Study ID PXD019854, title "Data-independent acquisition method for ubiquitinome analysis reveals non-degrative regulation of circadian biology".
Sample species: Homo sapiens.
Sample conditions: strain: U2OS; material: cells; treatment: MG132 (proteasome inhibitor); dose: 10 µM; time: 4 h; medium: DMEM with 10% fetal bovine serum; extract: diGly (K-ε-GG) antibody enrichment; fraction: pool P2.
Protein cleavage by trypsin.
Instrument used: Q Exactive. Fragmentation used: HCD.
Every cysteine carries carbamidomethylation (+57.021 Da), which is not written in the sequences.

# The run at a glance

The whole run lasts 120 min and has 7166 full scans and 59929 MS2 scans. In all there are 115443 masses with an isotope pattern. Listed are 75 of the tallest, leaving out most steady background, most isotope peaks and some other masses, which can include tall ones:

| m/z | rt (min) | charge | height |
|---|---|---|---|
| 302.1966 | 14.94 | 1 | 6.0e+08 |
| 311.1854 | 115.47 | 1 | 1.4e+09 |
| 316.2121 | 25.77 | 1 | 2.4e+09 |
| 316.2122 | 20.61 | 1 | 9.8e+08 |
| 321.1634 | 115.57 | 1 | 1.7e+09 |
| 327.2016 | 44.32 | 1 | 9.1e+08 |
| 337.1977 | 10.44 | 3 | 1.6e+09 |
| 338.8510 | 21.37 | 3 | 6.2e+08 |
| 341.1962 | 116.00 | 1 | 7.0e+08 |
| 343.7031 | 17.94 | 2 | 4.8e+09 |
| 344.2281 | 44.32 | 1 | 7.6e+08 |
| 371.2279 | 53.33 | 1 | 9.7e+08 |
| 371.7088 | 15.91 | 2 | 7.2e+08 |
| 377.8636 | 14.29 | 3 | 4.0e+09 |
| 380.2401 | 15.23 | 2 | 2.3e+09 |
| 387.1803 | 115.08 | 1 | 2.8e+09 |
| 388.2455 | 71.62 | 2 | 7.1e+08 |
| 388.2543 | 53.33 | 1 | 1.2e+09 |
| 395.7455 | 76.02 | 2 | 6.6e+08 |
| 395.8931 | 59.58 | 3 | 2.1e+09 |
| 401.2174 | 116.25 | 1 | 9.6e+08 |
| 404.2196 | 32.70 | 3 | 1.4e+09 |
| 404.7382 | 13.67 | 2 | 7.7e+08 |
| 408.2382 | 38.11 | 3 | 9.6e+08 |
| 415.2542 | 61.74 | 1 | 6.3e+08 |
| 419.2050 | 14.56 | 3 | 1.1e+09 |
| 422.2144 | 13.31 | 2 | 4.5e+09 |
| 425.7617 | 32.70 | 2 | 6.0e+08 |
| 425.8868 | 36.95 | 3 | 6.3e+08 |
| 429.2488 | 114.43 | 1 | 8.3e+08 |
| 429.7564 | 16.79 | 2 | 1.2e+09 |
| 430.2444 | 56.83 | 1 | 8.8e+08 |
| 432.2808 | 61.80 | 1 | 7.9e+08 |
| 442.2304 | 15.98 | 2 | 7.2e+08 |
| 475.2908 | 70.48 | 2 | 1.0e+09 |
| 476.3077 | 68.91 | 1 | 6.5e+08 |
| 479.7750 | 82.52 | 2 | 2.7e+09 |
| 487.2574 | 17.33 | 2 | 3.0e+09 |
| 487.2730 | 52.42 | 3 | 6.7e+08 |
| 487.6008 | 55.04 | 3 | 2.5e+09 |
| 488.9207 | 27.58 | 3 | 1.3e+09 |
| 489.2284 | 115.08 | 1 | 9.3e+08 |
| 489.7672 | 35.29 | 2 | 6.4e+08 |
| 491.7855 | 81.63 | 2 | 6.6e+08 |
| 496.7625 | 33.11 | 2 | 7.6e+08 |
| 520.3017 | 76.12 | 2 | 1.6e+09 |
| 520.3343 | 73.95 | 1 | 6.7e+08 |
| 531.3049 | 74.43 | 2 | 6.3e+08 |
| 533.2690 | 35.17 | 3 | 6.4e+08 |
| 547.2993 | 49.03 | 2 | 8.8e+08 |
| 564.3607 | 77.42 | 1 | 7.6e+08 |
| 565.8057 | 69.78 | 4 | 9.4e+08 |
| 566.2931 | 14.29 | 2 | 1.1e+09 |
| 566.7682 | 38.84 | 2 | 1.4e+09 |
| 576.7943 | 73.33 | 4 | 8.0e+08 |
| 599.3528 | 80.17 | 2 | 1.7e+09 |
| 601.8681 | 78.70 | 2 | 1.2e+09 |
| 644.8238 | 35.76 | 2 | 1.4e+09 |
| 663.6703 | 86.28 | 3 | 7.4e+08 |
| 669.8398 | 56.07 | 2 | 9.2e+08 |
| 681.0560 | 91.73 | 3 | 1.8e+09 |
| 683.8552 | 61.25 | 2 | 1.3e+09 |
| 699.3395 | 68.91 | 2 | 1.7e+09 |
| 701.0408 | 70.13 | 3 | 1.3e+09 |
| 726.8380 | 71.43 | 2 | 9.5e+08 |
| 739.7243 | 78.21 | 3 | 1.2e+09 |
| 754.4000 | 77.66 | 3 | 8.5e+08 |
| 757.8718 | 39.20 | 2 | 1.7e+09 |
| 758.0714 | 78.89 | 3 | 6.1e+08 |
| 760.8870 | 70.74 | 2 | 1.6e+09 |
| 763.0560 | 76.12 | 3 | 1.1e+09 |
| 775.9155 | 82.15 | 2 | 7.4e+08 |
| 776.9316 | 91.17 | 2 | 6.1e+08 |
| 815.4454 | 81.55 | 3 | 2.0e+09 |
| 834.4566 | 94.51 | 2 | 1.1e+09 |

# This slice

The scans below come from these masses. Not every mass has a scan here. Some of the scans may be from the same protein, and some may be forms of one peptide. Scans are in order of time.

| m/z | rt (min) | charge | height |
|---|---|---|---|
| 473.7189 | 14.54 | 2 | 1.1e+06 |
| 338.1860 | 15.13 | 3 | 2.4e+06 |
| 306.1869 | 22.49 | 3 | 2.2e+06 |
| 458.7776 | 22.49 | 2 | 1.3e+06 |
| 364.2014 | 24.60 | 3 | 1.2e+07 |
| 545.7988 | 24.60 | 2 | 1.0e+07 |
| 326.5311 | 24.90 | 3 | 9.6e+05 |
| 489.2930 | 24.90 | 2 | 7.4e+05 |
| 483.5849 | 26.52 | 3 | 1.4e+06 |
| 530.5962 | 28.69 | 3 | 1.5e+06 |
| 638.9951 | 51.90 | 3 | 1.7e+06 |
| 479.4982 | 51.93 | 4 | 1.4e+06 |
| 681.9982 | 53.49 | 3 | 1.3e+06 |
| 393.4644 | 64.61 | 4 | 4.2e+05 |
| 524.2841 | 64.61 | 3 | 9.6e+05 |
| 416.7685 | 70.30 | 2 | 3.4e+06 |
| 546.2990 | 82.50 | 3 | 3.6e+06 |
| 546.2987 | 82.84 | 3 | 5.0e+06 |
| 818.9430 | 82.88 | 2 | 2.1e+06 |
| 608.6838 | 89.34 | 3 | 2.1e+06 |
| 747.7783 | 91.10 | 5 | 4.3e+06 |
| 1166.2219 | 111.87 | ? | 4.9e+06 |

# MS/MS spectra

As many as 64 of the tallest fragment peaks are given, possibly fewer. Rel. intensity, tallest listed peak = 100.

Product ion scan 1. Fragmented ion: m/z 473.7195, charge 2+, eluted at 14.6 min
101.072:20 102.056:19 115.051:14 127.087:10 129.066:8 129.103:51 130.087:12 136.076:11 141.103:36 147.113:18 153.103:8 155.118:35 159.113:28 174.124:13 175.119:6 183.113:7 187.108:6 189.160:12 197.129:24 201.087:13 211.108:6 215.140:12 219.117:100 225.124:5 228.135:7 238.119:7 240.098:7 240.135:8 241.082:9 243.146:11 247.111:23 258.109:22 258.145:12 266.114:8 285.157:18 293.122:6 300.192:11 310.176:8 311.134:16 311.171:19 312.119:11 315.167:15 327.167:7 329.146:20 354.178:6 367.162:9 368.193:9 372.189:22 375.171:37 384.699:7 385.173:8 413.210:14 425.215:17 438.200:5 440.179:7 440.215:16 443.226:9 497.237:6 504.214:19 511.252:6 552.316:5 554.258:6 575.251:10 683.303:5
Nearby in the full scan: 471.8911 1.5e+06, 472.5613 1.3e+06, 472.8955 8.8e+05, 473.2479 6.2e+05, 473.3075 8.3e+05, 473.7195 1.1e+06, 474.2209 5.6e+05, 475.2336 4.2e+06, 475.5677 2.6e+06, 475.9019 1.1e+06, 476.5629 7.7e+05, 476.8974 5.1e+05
Peak identities: nothing assigned
Candidates: unassigned

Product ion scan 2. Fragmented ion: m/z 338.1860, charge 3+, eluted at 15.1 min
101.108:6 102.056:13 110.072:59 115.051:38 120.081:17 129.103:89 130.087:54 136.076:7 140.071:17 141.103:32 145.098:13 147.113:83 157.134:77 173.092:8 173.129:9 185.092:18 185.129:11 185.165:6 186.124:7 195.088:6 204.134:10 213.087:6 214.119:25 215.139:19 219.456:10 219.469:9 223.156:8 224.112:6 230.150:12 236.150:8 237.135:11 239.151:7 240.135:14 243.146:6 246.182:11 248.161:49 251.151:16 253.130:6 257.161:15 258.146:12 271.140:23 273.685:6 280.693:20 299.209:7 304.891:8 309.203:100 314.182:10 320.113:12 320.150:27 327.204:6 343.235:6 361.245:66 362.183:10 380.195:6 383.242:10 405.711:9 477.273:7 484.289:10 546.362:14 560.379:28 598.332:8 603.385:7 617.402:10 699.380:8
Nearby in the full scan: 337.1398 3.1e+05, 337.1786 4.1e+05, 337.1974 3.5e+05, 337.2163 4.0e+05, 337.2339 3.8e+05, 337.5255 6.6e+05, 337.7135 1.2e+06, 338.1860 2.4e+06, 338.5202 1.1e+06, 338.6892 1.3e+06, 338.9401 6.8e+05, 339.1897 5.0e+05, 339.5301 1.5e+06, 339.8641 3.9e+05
Peak identities: 147.113 y1, 246.182 y2, 383.242 y3, 484.289 y4, 598.332 y5, 699.380 y6, 185.129 b2, 129.103 y1-H2O, 130.087 y1-NH3, 405.711 y7-H2O++, 157.134 a2, 101.108 immonium K, 102.056 immonium E, 110.072 immonium H
Candidates: {"ALETNTHVK": "confident"}

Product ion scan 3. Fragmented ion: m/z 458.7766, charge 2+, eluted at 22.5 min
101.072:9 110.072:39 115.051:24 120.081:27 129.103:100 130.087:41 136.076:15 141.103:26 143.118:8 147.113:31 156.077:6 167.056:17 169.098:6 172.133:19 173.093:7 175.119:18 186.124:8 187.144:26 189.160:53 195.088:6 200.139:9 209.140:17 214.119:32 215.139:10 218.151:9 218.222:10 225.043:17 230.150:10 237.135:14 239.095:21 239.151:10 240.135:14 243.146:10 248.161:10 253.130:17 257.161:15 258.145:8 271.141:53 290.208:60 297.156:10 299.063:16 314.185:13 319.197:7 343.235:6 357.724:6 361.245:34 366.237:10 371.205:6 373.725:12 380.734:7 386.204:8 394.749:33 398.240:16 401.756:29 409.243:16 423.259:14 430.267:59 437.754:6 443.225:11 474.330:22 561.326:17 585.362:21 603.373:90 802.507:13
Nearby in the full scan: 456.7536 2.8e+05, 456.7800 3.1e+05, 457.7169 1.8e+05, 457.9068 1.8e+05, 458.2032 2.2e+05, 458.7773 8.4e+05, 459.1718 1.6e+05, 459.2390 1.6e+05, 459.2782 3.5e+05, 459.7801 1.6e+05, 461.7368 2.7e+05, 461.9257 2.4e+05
Peak identities: 147.113 y1, 361.245 y3, 474.330 y4, 603.373 y5, 314.185 b2, 443.225 b3, 129.103 y1-H2O, 130.087 y1-NH3, 343.235 y3-H2O, 585.362 y5-H2O, 297.156 b2-NH3
Candidates: {"K(+114.04)AELTLK": "fairly confident"}

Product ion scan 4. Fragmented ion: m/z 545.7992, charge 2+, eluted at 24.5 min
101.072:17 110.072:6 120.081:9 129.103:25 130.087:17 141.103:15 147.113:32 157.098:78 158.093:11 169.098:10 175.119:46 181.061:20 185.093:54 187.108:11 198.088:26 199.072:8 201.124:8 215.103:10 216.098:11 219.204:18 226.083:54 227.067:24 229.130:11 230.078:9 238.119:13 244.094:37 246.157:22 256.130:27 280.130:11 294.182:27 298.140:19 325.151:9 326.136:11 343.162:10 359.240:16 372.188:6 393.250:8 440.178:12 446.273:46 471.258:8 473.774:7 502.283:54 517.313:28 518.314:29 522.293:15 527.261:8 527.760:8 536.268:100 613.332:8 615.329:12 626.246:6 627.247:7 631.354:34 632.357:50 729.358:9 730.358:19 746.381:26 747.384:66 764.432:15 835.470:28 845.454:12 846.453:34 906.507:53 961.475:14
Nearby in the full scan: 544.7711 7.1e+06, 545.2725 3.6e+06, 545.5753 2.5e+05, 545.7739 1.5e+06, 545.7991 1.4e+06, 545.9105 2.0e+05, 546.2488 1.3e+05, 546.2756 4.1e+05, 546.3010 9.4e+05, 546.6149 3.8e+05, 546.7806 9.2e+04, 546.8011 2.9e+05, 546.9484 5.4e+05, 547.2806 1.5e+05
Peak identities: 147.113 y1, 294.182 y2, 393.250 y3, 522.293 y4, 764.432 y5, 835.470 y6, 906.507 y7, 502.283 y8++, 185.093 b2, 256.130 b3, 129.103 y1-H2O, 130.087 y1-NH3, 238.119 b3-H2O, 157.098 a2, 471.258 internal K(+114.04)EV, 120.081 immonium F
Candidates: {"SPAAK(+114.04)EVFK": "confident"}

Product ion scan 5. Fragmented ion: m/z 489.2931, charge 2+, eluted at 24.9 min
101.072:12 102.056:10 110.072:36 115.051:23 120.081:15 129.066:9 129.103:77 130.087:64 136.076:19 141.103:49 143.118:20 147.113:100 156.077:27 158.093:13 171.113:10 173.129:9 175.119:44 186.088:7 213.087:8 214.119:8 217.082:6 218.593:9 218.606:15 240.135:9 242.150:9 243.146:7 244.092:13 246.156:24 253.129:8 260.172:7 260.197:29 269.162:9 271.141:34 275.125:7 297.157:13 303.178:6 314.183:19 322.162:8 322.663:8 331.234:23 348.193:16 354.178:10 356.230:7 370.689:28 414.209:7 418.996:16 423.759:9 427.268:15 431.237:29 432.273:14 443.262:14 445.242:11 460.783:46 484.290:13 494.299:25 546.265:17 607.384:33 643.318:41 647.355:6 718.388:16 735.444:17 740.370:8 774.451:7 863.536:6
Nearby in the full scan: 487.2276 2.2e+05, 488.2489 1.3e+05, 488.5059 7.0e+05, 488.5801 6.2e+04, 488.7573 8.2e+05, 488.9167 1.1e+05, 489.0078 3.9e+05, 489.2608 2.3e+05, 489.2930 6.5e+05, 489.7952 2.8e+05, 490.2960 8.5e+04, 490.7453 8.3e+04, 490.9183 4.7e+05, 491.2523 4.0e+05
Peak identities: 147.113 y1, 260.197 y2, 331.234 y3, 494.299 y4, 607.384 y5, 735.444 y6, 484.290 b3, 647.355 b4, 718.388 b5, 129.103 y1-H2O, 130.087 y1-NH3, 354.178 b2-NH3, 348.193 internal IYA, 101.072 immonium Q, 136.076 immonium Y
Candidates: {"K(+114.04)QIYAIK": "fairly confident"}

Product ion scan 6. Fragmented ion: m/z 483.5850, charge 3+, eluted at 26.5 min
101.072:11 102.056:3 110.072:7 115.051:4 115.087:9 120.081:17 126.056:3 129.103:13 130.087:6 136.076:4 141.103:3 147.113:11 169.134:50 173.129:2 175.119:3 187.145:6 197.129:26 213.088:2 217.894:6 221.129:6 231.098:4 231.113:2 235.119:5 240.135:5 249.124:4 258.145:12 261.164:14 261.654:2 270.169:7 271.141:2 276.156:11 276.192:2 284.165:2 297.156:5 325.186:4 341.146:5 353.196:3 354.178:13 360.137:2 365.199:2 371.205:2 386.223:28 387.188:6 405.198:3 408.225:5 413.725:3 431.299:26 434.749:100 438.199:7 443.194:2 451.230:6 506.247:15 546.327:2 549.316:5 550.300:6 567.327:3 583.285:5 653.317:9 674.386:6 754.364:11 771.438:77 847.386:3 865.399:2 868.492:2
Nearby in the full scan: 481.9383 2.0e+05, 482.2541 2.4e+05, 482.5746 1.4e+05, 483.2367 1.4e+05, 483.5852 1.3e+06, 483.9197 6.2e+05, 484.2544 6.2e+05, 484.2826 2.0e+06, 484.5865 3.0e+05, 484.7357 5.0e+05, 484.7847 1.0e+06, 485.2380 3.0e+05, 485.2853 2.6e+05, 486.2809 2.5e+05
Peak identities: 147.113 y1, 276.156 y2, 405.198 y3, 506.247 y4, 653.317 y5, 754.364 y6, 371.205 b2, 567.327 b4, 284.165 b4++, 129.103 y1-H2O, 130.087 y1-NH3, 258.145 y2-H2O, 387.188 y3-H2O, 865.399 y7-NH3, 353.196 b2-H2O, 354.178 b2-NH3, 451.230 b3-NH3, 549.316 b4-H2O, 550.300 b4-NH3, 101.072 a1, 325.186 internal PVQ, 102.056 immonium E, 120.081 immonium F
Candidates: {"QK(+114.04)PVQTFTEEK": "confident"}

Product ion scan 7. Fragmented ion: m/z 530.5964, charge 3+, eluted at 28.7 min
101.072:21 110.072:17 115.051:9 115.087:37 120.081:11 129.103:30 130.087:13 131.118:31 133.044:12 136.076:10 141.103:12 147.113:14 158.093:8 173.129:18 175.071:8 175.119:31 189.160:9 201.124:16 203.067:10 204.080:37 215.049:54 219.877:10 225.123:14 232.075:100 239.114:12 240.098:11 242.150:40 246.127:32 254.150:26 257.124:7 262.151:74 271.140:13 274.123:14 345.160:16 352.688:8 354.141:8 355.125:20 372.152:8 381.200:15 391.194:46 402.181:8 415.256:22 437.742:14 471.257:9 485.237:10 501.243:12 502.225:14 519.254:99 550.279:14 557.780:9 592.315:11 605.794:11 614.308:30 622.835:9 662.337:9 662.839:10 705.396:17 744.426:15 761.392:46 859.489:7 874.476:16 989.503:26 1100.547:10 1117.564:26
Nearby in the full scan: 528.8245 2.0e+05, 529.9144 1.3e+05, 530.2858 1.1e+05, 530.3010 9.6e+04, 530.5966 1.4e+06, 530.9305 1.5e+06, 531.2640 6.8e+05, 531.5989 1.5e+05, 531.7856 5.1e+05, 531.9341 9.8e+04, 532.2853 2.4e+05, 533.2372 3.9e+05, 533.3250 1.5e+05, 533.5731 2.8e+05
Peak identities: 175.119 y1, 262.151 y2, 391.194 y3, 519.254 y4, 761.392 y5, 381.200 y5++, 874.476 y6, 437.742 y6++, 989.503 y7, 1117.564 y8, 232.075 b2, 345.160 b3, 158.093 y1-NH3, 501.243 y4-H2O, 502.225 y4-NH3, 550.279 y8-H2O++, 614.308 y9-H2O++, 204.080 a2, 242.150 internal LQ, 246.127 internal CL-CO, 257.124 internal QQ, 274.123 internal CL, 372.152 internal QQD, 402.181 internal CLQ, 471.257 internal DLK(+114.04), 485.237 internal LQQD, 101.072 immonium Q, 133.044 immonium C(cam)
Candidates: {"ACLQQDLK(+114.04)QESR": "confident"}

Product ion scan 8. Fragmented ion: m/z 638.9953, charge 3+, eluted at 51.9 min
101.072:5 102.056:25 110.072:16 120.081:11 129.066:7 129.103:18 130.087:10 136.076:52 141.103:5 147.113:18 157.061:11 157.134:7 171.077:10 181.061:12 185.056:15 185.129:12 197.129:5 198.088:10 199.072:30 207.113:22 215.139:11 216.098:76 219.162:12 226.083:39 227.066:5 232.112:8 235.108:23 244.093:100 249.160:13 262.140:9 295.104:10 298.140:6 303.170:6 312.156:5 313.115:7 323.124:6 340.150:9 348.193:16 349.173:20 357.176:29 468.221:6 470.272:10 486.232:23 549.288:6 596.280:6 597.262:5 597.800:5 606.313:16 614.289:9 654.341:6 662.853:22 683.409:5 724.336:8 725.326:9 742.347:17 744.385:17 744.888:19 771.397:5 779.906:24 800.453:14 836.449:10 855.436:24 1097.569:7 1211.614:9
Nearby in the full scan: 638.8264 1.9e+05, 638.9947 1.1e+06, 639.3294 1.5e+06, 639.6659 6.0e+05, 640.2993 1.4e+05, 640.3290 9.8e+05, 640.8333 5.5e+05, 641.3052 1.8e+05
Peak identities: 147.113 y1, 262.140 y2, 349.173 y3, 486.232 y4, 614.289 y5, 742.347 y6, 855.436 y7, 1097.569 y8, 549.288 y8++, 1211.614 y9, 606.313 y9++, 662.853 y10++, 744.385 y11++, 779.906 y12++, 836.449 y13++, 244.093 b2, 357.176 b3, 129.103 y1-H2O, 130.087 y1-NH3, 468.221 y4-H2O, 235.108 y4-NH3++, 596.280 y5-H2O, 597.262 y5-NH3, 724.336 y6-H2O, 725.326 y6-NH3, 597.800 y9-NH3++, 654.341 y10-NH3++, 771.397 y12-NH3++, 226.083 b2-H2O, 227.066 b2-NH3, 340.150 b3-NH3, 216.098 a2, 157.134 internal IA-CO, 185.129 internal IA, 348.193 internal IAY, 470.272 internal LNK(+114.04), 101.072 immonium Q, 102.056 immonium E, 110.072 immonium H, 136.076 immonium Y, 744.888 y11++ iso1
Candidates: {"NEIAYLNK(+114.04)LQQHSDK": "confident"}

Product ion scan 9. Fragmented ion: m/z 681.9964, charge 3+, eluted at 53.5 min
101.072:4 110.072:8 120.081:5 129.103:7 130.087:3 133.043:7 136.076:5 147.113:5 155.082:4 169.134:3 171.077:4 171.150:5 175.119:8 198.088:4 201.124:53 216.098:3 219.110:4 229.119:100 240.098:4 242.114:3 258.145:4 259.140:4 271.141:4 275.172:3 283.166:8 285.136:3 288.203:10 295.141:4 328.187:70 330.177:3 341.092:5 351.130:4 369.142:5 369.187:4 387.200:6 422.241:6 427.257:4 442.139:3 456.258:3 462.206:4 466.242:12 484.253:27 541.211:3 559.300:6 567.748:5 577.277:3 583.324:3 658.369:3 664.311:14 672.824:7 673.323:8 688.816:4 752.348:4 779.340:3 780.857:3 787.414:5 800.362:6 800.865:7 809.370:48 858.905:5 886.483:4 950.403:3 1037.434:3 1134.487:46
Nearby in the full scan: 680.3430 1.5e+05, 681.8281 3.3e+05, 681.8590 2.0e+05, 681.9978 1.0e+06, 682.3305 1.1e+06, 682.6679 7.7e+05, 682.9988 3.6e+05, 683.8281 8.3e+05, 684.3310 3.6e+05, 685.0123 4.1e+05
Peak identities: 175.119 y1, 288.203 y2, 577.277 y4, 664.311 y5, 779.340 y6, 950.403 y8, 1037.434 y9, 1134.487 y10, 567.748 y10++, 688.816 y11++, 809.370 y14++, 858.905 y15++, 229.119 b2, 328.187 b3, 427.257 b4, 800.362 y14-H2O++, 201.124 a2, 155.082 internal PG, 242.114 internal PGS, 330.177 internal SK(+114.04), 369.187 internal GSK(+114.04)-H2O, 387.200 internal GSK(+114.04), 484.253 internal PGSK(+114.04), 133.043 immonium C(cam), 800.865 y14-H2O++ iso1
Candidates: {"DLVVPGSK(+114.04)PSGNDSCELR": "confident"}

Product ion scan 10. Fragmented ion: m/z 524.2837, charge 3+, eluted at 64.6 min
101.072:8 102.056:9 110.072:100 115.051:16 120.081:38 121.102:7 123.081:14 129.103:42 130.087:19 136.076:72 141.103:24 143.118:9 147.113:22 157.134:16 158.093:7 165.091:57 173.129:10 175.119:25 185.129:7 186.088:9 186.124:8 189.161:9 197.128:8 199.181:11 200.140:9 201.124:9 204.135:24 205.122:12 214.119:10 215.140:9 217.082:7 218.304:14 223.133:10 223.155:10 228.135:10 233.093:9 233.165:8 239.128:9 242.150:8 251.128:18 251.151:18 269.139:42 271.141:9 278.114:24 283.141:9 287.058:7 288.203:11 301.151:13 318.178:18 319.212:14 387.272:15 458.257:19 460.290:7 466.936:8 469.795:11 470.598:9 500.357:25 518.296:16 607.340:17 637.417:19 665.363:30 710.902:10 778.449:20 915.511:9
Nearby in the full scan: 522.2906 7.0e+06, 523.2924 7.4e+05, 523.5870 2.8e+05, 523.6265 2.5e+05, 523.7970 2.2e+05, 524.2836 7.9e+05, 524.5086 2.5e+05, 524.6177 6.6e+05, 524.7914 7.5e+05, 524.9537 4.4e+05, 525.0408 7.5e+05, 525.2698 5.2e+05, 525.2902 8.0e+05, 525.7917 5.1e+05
Peak identities: 147.113 y1, 204.135 y2, 318.178 y3, 518.296 y5, 665.363 y6, 778.449 y7, 915.511 y8, 458.257 y8++, 607.340 y11++, 129.103 y1-H2O, 130.087 y1-NH3, 186.124 y2-H2O, 301.151 y3-NH3, 110.072 immonium H, 120.081 immonium F
Candidates: {"DK(+114.04)NALHLFSINGK": "confident"}

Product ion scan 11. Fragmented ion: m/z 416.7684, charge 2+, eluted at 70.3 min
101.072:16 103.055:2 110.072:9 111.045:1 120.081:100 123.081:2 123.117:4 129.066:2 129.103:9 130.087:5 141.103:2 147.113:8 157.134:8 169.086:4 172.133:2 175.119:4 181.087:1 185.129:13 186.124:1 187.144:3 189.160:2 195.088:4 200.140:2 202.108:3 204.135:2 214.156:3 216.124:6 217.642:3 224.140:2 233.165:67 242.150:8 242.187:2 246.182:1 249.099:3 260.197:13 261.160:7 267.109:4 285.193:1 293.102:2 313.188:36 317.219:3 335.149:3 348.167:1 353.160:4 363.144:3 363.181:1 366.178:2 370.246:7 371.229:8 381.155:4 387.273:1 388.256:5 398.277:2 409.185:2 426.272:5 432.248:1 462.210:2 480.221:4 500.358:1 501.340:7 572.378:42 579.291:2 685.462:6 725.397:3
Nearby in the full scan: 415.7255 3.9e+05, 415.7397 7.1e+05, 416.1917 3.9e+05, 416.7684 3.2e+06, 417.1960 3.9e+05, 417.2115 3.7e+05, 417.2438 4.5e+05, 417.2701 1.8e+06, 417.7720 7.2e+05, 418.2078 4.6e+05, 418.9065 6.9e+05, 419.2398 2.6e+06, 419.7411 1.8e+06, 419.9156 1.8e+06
Peak identities: 147.113 y1, 260.197 y2, 388.256 y3, 501.340 y4, 572.378 y5, 685.462 y6, 261.160 b2, 129.103 y1-H2O, 130.087 y1-NH3, 242.187 y2-H2O, 370.246 y3-H2O, 371.229 y3-NH3, 233.165 a2, 157.134 internal IA-CO, 185.129 internal IA, 214.156 internal LQ-CO, 242.150 internal LQ, 313.188 internal ALQ, 426.272 internal IALQ, 101.072 immonium Q, 120.081 immonium F
Candidates: {"FIALQIK": "fairly confident"}

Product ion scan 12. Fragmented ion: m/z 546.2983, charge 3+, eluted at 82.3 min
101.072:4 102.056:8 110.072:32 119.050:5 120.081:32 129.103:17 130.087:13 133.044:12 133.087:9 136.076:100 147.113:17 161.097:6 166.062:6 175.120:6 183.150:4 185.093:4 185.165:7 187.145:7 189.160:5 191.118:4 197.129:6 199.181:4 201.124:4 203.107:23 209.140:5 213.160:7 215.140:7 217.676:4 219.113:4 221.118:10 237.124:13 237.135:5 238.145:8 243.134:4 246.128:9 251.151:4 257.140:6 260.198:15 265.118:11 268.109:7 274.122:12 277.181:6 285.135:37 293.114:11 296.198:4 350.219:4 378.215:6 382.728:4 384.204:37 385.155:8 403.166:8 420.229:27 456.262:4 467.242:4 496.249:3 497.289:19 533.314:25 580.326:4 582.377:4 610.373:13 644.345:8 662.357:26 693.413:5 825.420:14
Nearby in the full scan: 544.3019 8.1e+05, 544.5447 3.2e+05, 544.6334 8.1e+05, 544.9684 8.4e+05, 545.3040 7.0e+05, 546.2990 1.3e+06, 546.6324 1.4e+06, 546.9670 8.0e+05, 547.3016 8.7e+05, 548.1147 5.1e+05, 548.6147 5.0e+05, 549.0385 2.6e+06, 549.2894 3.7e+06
Peak identities: 147.113 y1, 260.198 y2, 420.229 y3, 533.314 y4, 662.357 y5, 825.420 y6, 285.135 b2, 384.204 b3, 497.289 b4, 610.373 b5, 129.103 y1-H2O, 130.087 y1-NH3, 644.345 y5-H2O, 693.413 b6-H2O, 257.140 a2, 582.377 a5, 185.165 internal VL-CO, 187.145 internal LT-CO, 197.129 internal LT-H2O, 209.140 internal HV-CO, 213.160 internal VL, 215.140 internal LT, 237.124 internal TY-CO, 237.135 internal HV, 243.134 internal EI, 246.128 internal IC-CO, 265.118 internal TY, 274.122 internal IC, 293.114 internal YE, 350.219 internal HVL, 385.155 internal EIC-H2O, 403.166 internal EIC, 102.056 immonium E, 110.072 immonium H, 120.081 immonium F, 133.044 immonium C(cam), 136.076 immonium Y
Candidates: {"FHVLLTTYEICLK": "confident"}

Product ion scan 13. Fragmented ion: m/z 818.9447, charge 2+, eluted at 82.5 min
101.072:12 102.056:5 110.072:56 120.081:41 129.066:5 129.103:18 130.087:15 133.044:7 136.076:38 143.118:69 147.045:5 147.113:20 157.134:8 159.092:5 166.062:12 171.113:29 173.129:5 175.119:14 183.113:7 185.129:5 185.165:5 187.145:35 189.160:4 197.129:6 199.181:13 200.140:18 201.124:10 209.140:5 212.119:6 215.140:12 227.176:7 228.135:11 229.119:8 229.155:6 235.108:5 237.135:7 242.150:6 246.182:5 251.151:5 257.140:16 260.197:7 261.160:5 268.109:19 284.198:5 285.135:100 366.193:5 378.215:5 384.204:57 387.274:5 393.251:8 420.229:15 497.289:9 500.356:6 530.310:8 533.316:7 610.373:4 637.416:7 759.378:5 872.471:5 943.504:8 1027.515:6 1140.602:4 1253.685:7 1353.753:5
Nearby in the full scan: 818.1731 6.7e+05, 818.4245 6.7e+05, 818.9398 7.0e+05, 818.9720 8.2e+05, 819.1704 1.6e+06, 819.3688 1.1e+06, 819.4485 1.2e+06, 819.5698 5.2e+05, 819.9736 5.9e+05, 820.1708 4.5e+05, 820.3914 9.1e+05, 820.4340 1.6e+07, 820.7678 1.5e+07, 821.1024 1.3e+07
Same neutral mass as scan 12, in a different charge state and at about the same time. The peaks in common include that scan's b2, b3, b4, b5, y1, y2, y3 and y4.
Peak identities: 147.113 y1, 260.197 y2, 420.229 y3, 533.316 y4, 1027.515 y8, 1140.602 y9, 1253.685 y10, 285.135 b2, 384.204 b3, 497.289 b4, 610.373 b5, 129.103 y1-H2O, 130.087 y1-NH3, 366.193 b3-H2O, 257.140 a2, 187.145 internal LT-CO, 197.129 internal LT-H2O, 199.181 internal LL-CO, 209.140 internal HV-CO, 215.140 internal LT, 227.176 internal LL, 237.135 internal HV, 102.056 immonium E, 110.072 immonium H, 120.081 immonium F, 133.044 immonium C(cam), 136.076 immonium Y
Candidates: {"FHVLLTTYEICLK": "confident"}

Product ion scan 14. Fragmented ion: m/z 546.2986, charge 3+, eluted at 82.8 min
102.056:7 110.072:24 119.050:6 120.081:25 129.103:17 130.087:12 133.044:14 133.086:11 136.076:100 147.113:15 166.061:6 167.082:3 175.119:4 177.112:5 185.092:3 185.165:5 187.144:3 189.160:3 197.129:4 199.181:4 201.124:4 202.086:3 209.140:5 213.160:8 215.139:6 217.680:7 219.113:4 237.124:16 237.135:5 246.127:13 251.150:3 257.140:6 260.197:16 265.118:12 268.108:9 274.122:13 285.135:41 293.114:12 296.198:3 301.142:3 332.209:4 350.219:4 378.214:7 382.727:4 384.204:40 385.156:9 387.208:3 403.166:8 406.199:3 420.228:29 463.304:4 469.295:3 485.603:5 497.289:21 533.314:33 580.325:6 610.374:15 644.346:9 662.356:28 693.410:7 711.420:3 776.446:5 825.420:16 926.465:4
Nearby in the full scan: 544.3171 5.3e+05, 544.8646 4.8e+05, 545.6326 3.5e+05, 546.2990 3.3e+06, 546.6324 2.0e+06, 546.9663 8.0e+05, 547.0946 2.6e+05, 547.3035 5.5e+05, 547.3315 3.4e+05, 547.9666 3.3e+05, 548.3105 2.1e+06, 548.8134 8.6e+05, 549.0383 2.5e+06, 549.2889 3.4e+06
Same neutral mass as scan 13, at another charge and at about the same time. Recurring here: that scan's b2, b3, b4, b5, y1, y2, y3 and y4.
Peak identities: 147.113 y1, 260.197 y2, 420.228 y3, 533.314 y4, 662.356 y5, 825.420 y6, 926.465 y7, 285.135 b2, 384.204 b3, 497.289 b4, 610.374 b5, 711.420 b6, 129.103 y1-H2O, 130.087 y1-NH3, 644.346 y5-H2O, 693.410 b6-H2O, 257.140 a2, 469.295 a4, 185.165 internal VL-CO, 187.144 internal LT-CO, 197.129 internal LT-H2O, 209.140 internal HV-CO, 213.160 internal VL, 215.139 internal LT, 237.124 internal TY-CO, 237.135 internal HV, 246.127 internal IC-CO, 265.118 internal TY, 274.122 internal IC, 293.114 internal YE, 350.219 internal HVL, 385.156 internal EIC-H2O, 387.208 internal ICL, 403.166 internal EIC, 406.199 internal YEI, 463.304 internal HVLL, 102.056 immonium E, 110.072 immonium H, 120.081 immonium F, 133.044 immonium C(cam), 136.076 immonium Y
Candidates: {"FHVLLTTYEICLK": "confident"}

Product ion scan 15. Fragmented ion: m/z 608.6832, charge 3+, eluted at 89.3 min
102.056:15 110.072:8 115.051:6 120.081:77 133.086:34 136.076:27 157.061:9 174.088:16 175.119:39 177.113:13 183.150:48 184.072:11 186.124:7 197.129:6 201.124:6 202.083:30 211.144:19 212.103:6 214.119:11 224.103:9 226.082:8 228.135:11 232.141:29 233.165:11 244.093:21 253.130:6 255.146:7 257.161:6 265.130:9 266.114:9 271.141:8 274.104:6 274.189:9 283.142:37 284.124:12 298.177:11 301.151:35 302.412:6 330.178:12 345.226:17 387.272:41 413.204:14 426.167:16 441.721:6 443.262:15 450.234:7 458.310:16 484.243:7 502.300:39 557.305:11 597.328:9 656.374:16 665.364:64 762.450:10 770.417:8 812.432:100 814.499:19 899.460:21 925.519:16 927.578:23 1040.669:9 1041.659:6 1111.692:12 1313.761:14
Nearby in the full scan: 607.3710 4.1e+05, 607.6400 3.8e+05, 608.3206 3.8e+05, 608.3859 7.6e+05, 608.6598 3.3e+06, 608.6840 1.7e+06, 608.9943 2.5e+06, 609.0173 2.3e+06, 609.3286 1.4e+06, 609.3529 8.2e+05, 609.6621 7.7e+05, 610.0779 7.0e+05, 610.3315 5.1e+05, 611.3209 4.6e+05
Peak identities: 175.119 y1, 232.141 y2, 345.226 y3, 458.310 y4, 814.499 y6, 927.578 y7, 1040.669 y8, 1111.692 y9, 1313.761 y11, 762.450 y13++, 202.083 b2, 301.151 b3, 184.072 b2-H2O, 283.142 b3-H2O, 284.124 b3-NH3, 174.088 a2, 274.104 internal SDA, 298.177 internal PLS, 413.204 internal PLSD, 484.243 internal PLSDA, 597.328 internal PLSDAL
Candidates: {"NSVPLSDALLNK(+114.04)LIGR": "confident"}

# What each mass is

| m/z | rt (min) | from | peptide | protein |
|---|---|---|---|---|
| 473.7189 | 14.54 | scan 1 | no label | - |
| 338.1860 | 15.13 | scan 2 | ALETNTHVK | TMOD3 (or a close relative) |
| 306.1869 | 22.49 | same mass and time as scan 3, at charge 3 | K(+114.04)AELTLK | NBEAL1 |
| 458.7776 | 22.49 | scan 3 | K(+114.04)AELTLK | NBEAL1 |
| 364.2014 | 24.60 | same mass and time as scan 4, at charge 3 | SPAAK(+114.04)EVFK | NBEAL1 |
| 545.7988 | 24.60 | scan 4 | SPAAK(+114.04)EVFK | NBEAL1 |
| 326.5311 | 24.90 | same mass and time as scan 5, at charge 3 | K(+114.04)QIYAIK | TTK |
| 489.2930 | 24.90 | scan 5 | K(+114.04)QIYAIK | TTK |
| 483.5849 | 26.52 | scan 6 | QK(+114.04)PVQTFTEEK | TMOD3 |
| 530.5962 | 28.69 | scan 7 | ACLQQDLK(+114.04)QESR | CHD1L |
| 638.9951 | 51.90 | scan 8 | NEIAYLNK(+114.04)LQQHSDK | TTK |
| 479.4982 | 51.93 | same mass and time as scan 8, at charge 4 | NEIAYLNK(+114.04)LQQHSDK | TTK |
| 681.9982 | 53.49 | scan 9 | DLVVPGSK(+114.04)PSGNDSCELR | TTK |
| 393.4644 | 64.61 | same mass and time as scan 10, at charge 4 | DK(+114.04)NALHLFSINGK | NBEAL1 |
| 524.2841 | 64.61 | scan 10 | DK(+114.04)NALHLFSINGK | NBEAL1 |
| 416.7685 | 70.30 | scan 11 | FIALQIK | NBEAL1 |
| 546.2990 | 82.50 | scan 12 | FHVLLTTYEICLK | CHD1L |
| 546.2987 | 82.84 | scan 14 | FHVLLTTYEICLK | CHD1L |
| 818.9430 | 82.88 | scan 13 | FHVLLTTYEICLK | CHD1L |
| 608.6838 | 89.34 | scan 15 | NSVPLSDALLNK(+114.04)LIGR | TTK |
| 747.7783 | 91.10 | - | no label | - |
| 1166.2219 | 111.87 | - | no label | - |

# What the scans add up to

- Scans 2 and 6: 2 peptides of Tropomodulin-3 (TMOD3, Q9NYL9). These scans cover residues 102-112 and 222-230 of its 352 residues. 1 of the peptides could also come from a close relative.
- Scans 3, 4, 10 and 11: 4 peptides of Neurobeachin-like protein 1 (NBEAL1, Q6ZS30). These scans cover residues 264-270, 322-328, 390-398 and 2567-2579 of its 2694 residues.
- Scans 5, 8, 9 and 15: 4 peptides of Dual specificity protein kinase TTK (TTK, P33981). These scans cover residues 75-90, 308-325, 547-553 and 570-584 of its 857 residues.
- Scans 7, 12, 13 and 14: 2 peptides of Chromodomain-helicase-DNA-binding protein 1-like (CHD1L, Q86WJ1). These scans cover residues 134-158 of its 897 residues.